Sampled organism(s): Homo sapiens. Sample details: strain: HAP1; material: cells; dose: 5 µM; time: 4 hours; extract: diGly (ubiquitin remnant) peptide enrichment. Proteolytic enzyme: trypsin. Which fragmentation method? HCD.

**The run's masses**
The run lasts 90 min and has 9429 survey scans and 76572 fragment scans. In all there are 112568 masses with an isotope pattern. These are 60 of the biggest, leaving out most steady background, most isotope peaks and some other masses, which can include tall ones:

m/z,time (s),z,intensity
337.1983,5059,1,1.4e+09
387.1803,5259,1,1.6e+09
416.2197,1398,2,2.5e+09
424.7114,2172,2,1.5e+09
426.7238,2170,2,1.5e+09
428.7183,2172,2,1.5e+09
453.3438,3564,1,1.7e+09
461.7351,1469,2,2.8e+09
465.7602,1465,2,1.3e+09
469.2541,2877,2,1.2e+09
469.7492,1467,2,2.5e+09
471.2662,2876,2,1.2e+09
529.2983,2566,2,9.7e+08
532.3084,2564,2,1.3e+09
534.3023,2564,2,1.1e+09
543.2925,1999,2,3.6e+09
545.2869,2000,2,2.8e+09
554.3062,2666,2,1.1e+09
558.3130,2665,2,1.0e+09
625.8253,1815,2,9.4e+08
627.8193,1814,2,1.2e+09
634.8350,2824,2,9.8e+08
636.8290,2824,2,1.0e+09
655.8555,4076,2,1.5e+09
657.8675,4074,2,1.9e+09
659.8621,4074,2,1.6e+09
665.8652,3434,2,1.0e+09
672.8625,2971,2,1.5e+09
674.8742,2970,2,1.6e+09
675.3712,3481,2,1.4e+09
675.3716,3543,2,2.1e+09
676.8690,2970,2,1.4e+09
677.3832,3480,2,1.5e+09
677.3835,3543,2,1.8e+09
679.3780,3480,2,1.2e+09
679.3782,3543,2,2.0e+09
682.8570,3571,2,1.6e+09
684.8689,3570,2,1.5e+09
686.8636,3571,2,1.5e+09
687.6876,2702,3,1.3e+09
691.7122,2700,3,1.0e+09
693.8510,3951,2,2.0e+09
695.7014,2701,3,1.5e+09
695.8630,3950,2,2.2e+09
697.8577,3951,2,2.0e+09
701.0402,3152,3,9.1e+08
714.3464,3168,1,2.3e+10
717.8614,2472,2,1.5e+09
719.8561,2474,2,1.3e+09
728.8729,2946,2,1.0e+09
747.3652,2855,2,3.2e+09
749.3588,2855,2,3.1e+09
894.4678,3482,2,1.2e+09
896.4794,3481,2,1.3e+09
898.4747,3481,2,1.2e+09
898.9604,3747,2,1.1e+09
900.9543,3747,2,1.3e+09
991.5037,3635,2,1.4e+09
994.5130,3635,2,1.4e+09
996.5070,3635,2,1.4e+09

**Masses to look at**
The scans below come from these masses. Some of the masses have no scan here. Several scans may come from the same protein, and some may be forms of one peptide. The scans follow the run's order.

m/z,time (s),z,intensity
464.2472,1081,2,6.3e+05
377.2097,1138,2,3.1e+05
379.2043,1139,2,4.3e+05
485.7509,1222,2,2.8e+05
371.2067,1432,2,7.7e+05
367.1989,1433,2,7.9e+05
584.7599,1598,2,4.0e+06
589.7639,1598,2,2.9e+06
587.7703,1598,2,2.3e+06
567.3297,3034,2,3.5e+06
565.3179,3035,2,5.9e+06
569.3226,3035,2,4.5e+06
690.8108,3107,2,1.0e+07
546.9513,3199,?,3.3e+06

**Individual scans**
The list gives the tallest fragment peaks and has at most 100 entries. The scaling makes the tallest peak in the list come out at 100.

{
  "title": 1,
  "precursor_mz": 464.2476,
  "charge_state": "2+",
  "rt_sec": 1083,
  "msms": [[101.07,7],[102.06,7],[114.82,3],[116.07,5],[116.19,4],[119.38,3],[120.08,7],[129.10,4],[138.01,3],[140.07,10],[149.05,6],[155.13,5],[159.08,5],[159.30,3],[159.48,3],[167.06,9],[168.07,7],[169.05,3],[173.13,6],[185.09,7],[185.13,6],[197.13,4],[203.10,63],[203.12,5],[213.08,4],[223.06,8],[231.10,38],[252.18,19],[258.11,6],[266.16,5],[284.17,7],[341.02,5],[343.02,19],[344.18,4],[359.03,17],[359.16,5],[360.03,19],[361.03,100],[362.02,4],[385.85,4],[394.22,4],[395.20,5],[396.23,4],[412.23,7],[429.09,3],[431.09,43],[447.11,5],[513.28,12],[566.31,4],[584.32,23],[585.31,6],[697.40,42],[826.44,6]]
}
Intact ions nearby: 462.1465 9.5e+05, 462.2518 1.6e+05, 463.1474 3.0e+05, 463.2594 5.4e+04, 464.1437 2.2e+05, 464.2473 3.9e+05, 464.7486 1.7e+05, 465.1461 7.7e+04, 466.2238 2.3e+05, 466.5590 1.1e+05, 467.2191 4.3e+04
Putative peptide: TELATQEK[Label:13C(6)15N(2)] (confidence 99%)
Protein: Plectin (PLEC, Q15149)
Matched peaks:
mz,ion
155.13,y1
284.17,y2
412.23,y3
513.28,y4
584.32,y5
697.40,y6
826.44,y7
231.10,b2
344.18,b3
266.16,y2-H2O
394.22,y3-H2O
395.20,y3-NH3
566.31,y5-H2O
213.08,b2-H2O
203.10,a2
359.16,int TQE
101.07,Q immonium
102.06,E immonium

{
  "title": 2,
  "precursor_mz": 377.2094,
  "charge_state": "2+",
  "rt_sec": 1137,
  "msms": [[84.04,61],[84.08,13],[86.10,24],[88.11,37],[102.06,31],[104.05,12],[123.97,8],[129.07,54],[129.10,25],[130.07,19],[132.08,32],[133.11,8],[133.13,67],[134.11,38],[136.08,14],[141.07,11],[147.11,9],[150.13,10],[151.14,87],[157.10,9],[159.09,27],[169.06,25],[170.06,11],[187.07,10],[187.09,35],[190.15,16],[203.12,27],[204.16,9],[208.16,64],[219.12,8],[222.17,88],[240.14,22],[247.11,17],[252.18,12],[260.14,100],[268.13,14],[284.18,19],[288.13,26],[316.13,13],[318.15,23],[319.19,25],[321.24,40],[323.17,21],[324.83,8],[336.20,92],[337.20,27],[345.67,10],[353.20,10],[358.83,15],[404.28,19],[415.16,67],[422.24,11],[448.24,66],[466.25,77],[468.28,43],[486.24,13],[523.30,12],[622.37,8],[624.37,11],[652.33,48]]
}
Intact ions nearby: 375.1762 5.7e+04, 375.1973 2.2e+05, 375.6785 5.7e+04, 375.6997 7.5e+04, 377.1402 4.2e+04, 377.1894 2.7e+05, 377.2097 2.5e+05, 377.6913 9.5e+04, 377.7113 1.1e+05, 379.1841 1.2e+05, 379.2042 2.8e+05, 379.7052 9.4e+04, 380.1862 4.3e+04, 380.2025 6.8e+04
Putative peptide: EGVM[Oxidation]VAK[Label:2H(4)] (confidence 99%)
Protein: Plectin (PLEC, Q15149) (or a close relative)
Matched peaks:
mz,ion
151.14,y1
222.17,y2
321.24,y3
468.28,y4
284.18,y5²⁺
624.37,y6
187.07,b2
133.13,y1-H2O
134.11,y1-NH3
204.16,y2-H2O
404.28,y4-CH4SO
252.18,y5-CH4SO²⁺
169.06,b2-H2O
268.13,b3-H2O
415.16,b4-H2O
102.06,a1
84.04,E-H2O immonium
104.05,M immonium

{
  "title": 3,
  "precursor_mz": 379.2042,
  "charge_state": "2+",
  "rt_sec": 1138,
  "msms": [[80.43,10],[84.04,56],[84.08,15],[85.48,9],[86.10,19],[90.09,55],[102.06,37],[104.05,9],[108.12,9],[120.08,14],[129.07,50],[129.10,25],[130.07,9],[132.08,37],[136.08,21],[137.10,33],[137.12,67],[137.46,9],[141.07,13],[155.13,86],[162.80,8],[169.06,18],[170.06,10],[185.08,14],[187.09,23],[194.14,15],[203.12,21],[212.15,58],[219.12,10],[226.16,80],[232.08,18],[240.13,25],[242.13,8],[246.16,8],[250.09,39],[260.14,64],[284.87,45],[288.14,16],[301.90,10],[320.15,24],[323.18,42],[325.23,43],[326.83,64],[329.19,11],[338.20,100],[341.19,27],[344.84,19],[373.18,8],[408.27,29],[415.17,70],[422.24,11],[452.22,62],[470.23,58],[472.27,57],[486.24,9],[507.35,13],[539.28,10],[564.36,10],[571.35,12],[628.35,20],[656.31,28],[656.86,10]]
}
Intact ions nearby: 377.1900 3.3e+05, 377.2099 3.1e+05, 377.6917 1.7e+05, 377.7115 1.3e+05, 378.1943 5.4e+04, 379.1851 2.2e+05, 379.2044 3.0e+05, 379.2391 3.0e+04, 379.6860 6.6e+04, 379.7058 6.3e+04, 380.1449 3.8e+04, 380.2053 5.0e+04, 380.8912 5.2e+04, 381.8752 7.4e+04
Compared with scan 2, this peptide measures about 3.99 Da heavier. Moved by the same mass: that scan's y1 to 155.13, y2 to 226.16, y3 to 325.23, y4 to 472.27, y6 to 628.35.
Putative peptide: EGVM[Oxidation]VAK[Label:13C(6)15N(2)] (confidence 99%)
Protein: Plectin (PLEC, Q15149) (or a close relative)
Matched peaks:
mz,ion
155.13,y1
226.16,y2
325.23,y3
472.27,y4
571.35,y5
628.35,y6
137.12,y1-H2O
408.27,y4-CH4SO
564.36,y6-CH4SO
169.06,b2-H2O
415.17,b4-H2O
539.28,b6-CH4SO
102.06,a1
84.04,E-H2O immonium
104.05,M immonium

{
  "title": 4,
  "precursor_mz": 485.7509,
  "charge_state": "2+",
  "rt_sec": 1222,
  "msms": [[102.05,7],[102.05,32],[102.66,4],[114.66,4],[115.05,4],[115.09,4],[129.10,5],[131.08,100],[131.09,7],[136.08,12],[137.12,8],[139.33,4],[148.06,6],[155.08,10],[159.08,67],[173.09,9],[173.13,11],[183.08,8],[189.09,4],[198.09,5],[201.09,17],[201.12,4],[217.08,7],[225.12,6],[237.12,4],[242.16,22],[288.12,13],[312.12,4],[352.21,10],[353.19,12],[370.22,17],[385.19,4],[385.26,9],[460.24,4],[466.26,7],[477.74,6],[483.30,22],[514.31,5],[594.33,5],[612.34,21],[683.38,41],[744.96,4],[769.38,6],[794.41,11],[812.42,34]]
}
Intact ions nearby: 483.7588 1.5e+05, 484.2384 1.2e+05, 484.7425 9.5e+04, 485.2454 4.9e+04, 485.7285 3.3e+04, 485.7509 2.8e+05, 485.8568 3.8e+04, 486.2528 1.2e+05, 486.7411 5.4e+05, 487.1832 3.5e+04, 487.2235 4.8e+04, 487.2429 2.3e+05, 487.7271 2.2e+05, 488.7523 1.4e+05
Putative peptide: SAEAELQSK[Label:13C(6)15N(2)] (confidence 99%)
Protein: Plectin (PLEC, Q15149)
Matched peaks:
mz,ion
242.16,y2
370.22,y3
483.30,y4
612.34,y5
683.38,y6
812.42,y7
159.08,b2
288.12,b3
137.12,y1-H2O
352.21,y3-H2O
353.19,y3-NH3
594.33,y5-H2O
794.41,y7-H2O
131.08,a2
173.09,int AE-CO
183.08,int AE-H2O
201.09,int AE
102.05,E immonium

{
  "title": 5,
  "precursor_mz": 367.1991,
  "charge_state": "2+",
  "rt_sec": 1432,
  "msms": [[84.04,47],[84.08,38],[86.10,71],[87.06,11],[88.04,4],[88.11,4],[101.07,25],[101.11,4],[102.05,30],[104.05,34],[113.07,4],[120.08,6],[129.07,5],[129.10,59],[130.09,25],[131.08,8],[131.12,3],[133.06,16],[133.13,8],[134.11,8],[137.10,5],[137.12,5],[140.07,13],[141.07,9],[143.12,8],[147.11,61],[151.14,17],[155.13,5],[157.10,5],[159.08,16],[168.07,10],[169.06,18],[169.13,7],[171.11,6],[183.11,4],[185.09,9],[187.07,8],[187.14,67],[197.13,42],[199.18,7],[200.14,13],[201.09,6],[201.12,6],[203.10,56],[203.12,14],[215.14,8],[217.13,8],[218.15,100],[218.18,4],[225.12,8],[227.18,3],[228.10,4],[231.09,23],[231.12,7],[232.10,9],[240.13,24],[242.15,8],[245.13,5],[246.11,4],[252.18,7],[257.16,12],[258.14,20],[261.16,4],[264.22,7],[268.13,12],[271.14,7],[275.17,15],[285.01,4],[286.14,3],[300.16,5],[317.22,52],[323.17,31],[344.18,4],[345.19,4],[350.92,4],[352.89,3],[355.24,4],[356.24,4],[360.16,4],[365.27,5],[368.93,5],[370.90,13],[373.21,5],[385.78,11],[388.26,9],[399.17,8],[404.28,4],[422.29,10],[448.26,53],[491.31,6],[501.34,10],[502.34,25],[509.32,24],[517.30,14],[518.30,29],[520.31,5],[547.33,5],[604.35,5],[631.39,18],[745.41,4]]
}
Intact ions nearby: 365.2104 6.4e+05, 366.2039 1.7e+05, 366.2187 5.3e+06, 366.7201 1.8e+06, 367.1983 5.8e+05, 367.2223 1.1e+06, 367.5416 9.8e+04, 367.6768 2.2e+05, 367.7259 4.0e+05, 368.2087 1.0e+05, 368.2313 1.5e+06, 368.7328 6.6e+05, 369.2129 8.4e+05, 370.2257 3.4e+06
Relative to scan 2, the neutral mass is about 20.02 Da lighter. Shared peaks include that scan's b2. Shifted by that mass: scan 2's y4 to 448.26, y6 to 604.35.
Putative peptide: EGVMVAK (confidence 99%)
Protein: Plectin (PLEC, Q15149) (or a close relative)
Matched peaks:
mz,ion
147.11,y1
218.15,y2
317.22,y3
448.26,y4
547.33,y5
604.35,y6
187.07,b2
286.14,b3
129.10,y1-H2O
130.09,y1-NH3
200.14,y2-H2O
201.12,y2-NH3
169.06,b2-H2O
268.13,b3-H2O
399.17,b4-H2O
102.05,a1
159.08,a2
258.14,a3
84.04,E-H2O immonium
84.08,K-NH3 immonium
101.11,K immonium
104.05,M immonium

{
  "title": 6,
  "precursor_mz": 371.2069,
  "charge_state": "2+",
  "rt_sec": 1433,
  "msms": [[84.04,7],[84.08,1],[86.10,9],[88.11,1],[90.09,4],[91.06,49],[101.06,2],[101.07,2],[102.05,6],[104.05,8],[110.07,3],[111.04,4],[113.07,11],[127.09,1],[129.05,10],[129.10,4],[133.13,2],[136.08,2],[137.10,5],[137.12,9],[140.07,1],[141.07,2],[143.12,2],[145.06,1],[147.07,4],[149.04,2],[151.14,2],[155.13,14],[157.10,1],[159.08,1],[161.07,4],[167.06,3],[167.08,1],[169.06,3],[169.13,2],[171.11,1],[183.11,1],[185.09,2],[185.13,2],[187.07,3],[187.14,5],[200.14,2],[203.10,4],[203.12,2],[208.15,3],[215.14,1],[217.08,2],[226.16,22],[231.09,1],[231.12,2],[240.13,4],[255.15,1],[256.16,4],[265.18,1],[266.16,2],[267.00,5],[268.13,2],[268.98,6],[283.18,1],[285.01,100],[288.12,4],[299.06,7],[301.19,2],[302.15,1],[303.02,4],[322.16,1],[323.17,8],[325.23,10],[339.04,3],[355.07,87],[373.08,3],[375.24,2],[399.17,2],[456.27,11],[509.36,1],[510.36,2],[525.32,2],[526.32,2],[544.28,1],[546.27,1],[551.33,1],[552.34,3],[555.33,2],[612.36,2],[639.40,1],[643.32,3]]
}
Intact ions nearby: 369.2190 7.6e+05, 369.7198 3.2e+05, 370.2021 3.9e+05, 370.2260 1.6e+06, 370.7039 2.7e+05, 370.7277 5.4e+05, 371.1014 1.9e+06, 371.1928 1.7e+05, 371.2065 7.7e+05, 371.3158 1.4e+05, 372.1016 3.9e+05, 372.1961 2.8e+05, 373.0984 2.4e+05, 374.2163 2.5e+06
Relative to scan 5, this peptide measures about 8.02 Da heavier. Recurring here: that scan's b2. Moved by the same mass: that scan's y1 to 155.13, y2 to 226.16, y3 to 325.23, y4 to 456.27, y6 to 612.36.
Putative peptide: EGVMVAK[Label:13C(6)15N(2)] (confidence 99%)
Protein: Plectin (PLEC, Q15149) (or a close relative)
Matched peaks:
mz,ion
155.13,y1
226.16,y2
325.23,y3
456.27,y4
612.36,y6
187.07,b2
137.12,y1-H2O
208.15,y2-H2O
169.06,b2-H2O
268.13,b3-H2O
399.17,b4-H2O
102.05,a1
159.08,a2
84.04,E-H2O immonium
104.05,M immonium

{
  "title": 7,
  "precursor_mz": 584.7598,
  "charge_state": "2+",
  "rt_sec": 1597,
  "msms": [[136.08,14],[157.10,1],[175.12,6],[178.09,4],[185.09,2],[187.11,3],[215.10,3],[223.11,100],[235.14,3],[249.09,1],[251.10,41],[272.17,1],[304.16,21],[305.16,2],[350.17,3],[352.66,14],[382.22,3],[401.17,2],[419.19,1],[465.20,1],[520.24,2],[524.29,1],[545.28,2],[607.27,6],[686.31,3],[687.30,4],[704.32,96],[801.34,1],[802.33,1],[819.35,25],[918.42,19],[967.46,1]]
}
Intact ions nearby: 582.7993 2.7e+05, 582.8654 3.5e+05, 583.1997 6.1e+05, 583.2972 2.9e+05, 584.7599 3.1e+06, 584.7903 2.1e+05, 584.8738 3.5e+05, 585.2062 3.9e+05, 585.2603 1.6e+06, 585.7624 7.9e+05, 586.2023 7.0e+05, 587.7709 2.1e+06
Putative peptide: SYVDPSTDER (confidence 99%)
Protein: Plectin (PLEC, Q15149)
Matched peaks:
mz,ion
175.12,y1
304.16,y2
419.19,y3
520.24,y4
607.27,y5
704.32,y6
352.66,y6²⁺
819.35,y7
918.42,y8
251.10,b2
350.17,b3
465.20,b4
686.31,y6-H2O
687.30,y6-NH3
801.34,y7-H2O
802.33,y7-NH3
223.11,a2
157.10,int PS-CO
185.09,int PS
187.11,int VD-CO
215.10,int VD
401.17,int DPST
136.08,Y immonium

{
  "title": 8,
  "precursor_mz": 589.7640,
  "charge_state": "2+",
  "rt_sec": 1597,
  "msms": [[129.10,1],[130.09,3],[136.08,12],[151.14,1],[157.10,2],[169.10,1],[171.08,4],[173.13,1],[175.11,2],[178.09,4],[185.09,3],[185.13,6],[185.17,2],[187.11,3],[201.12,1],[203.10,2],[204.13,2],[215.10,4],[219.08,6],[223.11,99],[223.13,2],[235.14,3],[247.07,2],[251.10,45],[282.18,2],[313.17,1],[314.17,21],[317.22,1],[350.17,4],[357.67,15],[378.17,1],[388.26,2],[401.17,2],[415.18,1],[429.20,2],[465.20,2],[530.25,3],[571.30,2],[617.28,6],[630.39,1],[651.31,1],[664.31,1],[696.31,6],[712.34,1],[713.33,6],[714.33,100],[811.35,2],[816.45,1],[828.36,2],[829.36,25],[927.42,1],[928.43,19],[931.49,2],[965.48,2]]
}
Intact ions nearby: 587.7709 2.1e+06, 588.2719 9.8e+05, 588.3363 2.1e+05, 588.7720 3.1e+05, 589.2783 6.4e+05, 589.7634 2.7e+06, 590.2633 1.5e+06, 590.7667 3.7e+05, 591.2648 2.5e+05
Against scan 7, this peptide measures about 10.01 Da heavier. Shared peaks include that scan's b2, b3 and b4. Moved by the same mass: scan 7's y1 to 185.13, y2 to 314.17, y3 to 429.20, y4 to 530.25, y5 to 617.28.
Putative peptide: SYVDPSTDER[Label:13C(6)15N(4)] (confidence 99%)
Protein: Plectin (PLEC, Q15149)
Matched peaks:
mz,ion
185.13,y1
314.17,y2
429.20,y3
530.25,y4
617.28,y5
714.33,y6
357.67,y6²⁺
829.36,y7
415.18,y7²⁺
928.43,y8
251.10,b2
350.17,b3
465.20,b4
696.31,y6-H2O
811.35,y7-H2O
223.11,a2
157.10,int PS-CO
185.09,int PS
187.11,int VD-CO
215.10,int VD
378.17,int YVD
401.17,int DPST
136.08,Y immonium

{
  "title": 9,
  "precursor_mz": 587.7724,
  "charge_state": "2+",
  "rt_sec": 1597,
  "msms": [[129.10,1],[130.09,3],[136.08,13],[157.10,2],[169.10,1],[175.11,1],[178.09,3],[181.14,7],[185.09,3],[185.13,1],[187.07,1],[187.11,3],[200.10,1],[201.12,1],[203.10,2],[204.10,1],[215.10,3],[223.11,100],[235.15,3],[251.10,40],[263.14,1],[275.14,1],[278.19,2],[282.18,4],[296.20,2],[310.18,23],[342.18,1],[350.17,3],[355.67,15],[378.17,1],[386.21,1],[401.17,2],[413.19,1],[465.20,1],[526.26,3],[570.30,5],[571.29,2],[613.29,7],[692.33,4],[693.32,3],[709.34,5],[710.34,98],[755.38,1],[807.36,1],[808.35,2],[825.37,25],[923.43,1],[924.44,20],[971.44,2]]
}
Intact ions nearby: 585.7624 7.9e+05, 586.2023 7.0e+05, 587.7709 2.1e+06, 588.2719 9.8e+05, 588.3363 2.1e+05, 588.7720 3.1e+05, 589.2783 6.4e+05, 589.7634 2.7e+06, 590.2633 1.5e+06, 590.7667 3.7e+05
Against scan 7, this peptide measures about 6.03 Da heavier. Recurring here: scan 7's b2, b3 and b4. Moved by the same mass: scan 7's y1 to 181.14, y2 to 310.18, y4 to 526.26, y5 to 613.29, y6 to 710.34.
Putative peptide: SYVDPSTDER[Label:13C(6)] (confidence 99%)
Protein: Plectin (PLEC, Q15149)
Matched peaks:
mz,ion
181.14,y1
310.18,y2
526.26,y4
613.29,y5
710.34,y6
355.67,y6²⁺
825.37,y7
413.19,y7²⁺
924.44,y8
251.10,b2
350.17,b3
465.20,b4
692.33,y6-H2O
807.36,y7-H2O
808.35,y7-NH3
223.11,a2
157.10,int PS-CO
185.09,int PS
187.11,int VD-CO
215.10,int VD
235.15,int YV-CO
263.14,int YV
378.17,int YVD
401.17,int DPST
136.08,Y immonium

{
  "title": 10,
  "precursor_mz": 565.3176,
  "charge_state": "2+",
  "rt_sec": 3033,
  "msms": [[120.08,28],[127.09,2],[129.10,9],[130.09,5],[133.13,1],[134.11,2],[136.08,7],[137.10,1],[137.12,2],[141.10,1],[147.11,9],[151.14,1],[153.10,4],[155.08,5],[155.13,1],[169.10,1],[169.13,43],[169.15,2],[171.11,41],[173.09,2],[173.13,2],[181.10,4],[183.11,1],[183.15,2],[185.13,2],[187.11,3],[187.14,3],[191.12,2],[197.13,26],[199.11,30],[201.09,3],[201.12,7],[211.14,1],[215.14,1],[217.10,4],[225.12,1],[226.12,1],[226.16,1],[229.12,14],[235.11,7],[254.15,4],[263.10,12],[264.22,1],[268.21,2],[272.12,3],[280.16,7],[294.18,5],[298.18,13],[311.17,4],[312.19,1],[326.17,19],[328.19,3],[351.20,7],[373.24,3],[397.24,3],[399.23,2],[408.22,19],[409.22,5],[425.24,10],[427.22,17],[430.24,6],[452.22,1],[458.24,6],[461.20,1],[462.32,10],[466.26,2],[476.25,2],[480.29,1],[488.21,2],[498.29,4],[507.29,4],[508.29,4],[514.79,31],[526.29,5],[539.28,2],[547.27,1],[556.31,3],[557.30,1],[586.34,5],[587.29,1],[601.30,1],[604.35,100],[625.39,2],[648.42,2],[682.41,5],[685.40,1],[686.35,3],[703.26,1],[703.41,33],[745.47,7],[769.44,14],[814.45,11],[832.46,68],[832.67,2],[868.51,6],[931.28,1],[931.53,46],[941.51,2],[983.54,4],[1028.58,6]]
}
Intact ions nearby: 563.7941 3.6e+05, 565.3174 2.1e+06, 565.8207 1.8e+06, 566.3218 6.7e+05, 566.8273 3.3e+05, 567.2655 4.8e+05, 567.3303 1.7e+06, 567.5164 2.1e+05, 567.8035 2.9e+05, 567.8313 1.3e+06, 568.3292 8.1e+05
Putative peptide: TPVEVPVGGFK (confidence 99%)
Protein: Plectin (PLEC, Q15149)
Matched peaks:
mz,ion
147.11,y1
294.18,y2
351.20,y3
408.22,y4
507.29,y5
254.15,y5²⁺
604.35,y6
703.41,y7
832.46,y8
931.53,y9
466.26,y9²⁺
1028.58,y10
514.79,y10²⁺
199.11,b2
298.18,b3
427.22,b4
526.29,b5
129.10,y1-H2O
130.09,y1-NH3
814.45,y8-H2O
181.10,b2-H2O
280.16,b3-H2O
171.11,a2
399.23,a4
498.29,a5
556.31,p-H2O²⁺
169.13,int PV-CO
197.13,int PV
201.12,int VE-CO
229.12,int VE
311.17,int PVGG
326.17,int PVE
328.19,int VEV
425.24,int PVEV
458.24,int PVGGF
120.08,F immonium

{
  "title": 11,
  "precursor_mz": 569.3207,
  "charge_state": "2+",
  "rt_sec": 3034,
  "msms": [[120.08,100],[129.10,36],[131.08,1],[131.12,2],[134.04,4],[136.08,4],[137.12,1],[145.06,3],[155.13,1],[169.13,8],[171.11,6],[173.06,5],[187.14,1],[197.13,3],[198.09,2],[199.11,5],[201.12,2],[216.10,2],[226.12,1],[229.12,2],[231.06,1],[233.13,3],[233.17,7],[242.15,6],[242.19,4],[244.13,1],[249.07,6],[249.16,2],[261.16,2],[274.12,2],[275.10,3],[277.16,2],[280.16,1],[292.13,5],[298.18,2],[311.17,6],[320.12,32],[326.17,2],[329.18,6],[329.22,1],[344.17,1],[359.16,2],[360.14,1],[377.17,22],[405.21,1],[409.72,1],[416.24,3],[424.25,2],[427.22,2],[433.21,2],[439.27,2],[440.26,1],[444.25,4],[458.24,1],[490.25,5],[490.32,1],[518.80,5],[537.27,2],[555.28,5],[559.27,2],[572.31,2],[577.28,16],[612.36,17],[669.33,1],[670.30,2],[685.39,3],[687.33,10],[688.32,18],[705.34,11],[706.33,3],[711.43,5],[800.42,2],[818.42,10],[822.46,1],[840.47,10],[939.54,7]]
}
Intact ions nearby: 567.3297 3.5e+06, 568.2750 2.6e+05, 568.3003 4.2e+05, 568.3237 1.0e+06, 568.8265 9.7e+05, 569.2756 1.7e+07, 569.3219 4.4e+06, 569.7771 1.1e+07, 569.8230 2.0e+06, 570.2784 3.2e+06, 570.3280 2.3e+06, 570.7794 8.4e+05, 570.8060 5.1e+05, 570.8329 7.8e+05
Relative to scan 10, this peptide measures about 8.01 Da heavier. Recurring here: scan 10's b2, b3 and b4. Moved by the same mass: scan 10's y4 to 416.24, y6 to 612.36, y7 to 711.43, y8 to 840.47, y9 to 939.54.
Putative peptide: TPVEVPVGGFK[Label:13C(6)15N(2)] (confidence 99%)
Protein: Plectin (PLEC, Q15149)
Matched peaks:
mz,ion
155.13,y1
416.24,y4
612.36,y6
711.43,y7
840.47,y8
939.54,y9
518.80,y10²⁺
199.11,b2
298.18,b3
427.22,b4
137.12,y1-H2O
822.46,y8-H2O
280.16,b3-H2O
171.11,a2
311.17,int PVGG
326.17,int PVE
458.24,int PVGGF
120.08,F immonium

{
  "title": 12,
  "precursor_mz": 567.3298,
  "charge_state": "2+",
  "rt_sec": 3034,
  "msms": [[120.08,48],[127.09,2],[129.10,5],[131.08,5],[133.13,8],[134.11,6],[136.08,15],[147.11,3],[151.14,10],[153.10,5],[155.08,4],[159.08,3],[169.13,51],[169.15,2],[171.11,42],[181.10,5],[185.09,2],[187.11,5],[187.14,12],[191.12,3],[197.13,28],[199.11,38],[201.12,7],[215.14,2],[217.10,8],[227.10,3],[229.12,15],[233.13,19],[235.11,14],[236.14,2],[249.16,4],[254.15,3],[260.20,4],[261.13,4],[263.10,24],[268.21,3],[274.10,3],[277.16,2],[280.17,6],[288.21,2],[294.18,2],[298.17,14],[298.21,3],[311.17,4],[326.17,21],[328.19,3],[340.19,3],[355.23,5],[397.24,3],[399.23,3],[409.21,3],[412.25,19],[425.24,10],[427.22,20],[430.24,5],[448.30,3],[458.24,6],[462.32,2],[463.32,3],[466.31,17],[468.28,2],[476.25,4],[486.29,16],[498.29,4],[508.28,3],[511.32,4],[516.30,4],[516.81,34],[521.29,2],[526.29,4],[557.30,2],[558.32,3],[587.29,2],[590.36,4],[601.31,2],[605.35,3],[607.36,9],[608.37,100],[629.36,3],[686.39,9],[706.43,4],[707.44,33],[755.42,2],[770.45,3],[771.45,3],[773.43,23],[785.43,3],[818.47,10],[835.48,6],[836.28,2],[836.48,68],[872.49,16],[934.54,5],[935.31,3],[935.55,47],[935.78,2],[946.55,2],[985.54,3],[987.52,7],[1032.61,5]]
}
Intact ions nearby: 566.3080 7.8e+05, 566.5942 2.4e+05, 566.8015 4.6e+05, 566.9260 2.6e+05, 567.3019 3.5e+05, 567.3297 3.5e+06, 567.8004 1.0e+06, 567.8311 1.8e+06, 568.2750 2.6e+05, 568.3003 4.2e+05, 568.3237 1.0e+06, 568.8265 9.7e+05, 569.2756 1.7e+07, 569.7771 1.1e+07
Relative to scan 10, this peptide measures about 4.02 Da heavier. The peaks in common include scan 10's b2, b3, b4 and b5. Moved by the same mass: scan 10's y1 to 151.14, y2 to 298.21, y3 to 355.23, y4 to 412.25, y5 to 511.32.
Putative peptide: TPVEVPVGGFK[Label:2H(4)] (confidence 99%)
Protein: Plectin (PLEC, Q15149)
Matched peaks:
mz,ion
151.14,y1
298.21,y2
355.23,y3
412.25,y4
511.32,y5
608.37,y6
707.44,y7
836.48,y8
935.55,y9
468.28,y9²⁺
1032.61,y10
516.81,y10²⁺
199.11,b2
298.17,b3
427.22,b4
526.29,b5
133.13,y1-H2O
134.11,y1-NH3
818.47,y8-H2O
181.10,b2-H2O
280.17,b3-H2O
409.21,b4-H2O
171.11,a2
399.23,a4
558.32,p-H2O²⁺
169.13,int PV-CO
197.13,int PV
201.12,int VE-CO
229.12,int VE
254.15,int PVG
311.17,int PVGG
326.17,int PVE
425.24,int PVEV
458.24,int PVGGF
120.08,F immonium

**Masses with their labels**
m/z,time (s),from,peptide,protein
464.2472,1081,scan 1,TELATQEK[Label:13C(6)15N(2)],PLEC
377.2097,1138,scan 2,EGVM[Oxidation]VAK[Label:2H(4)],PLEC (or a close relative)
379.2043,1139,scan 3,EGVM[Oxidation]VAK[Label:13C(6)15N(2)],PLEC (or a close relative)
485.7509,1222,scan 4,SAEAELQSK[Label:13C(6)15N(2)],PLEC
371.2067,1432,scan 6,EGVMVAK[Label:13C(6)15N(2)],PLEC (or a close relative)
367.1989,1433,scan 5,EGVMVAK,PLEC (or a close relative)
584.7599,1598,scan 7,SYVDPSTDER,PLEC
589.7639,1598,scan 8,SYVDPSTDER[Label:13C(6)15N(4)],PLEC
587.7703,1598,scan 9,SYVDPSTDER[Label:13C(6)],PLEC
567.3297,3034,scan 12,TPVEVPVGGFK[Label:2H(4)],PLEC
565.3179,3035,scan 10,TPVEVPVGGFK,PLEC
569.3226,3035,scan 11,TPVEVPVGGFK[Label:13C(6)15N(2)],PLEC
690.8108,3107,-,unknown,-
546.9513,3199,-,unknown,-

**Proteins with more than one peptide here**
- Scans 1, 2, 3, 4, 5, 6, 7, 8, 9, 10, 11 and 12: 5 peptides of Plectin (PLEC, Q15149). These scans cover residues 22-28, 1710-1718, 2557-2564, 3374-3384 and 3982-3991 of its 4684 residues. 1 of the peptides could also come from a close relative.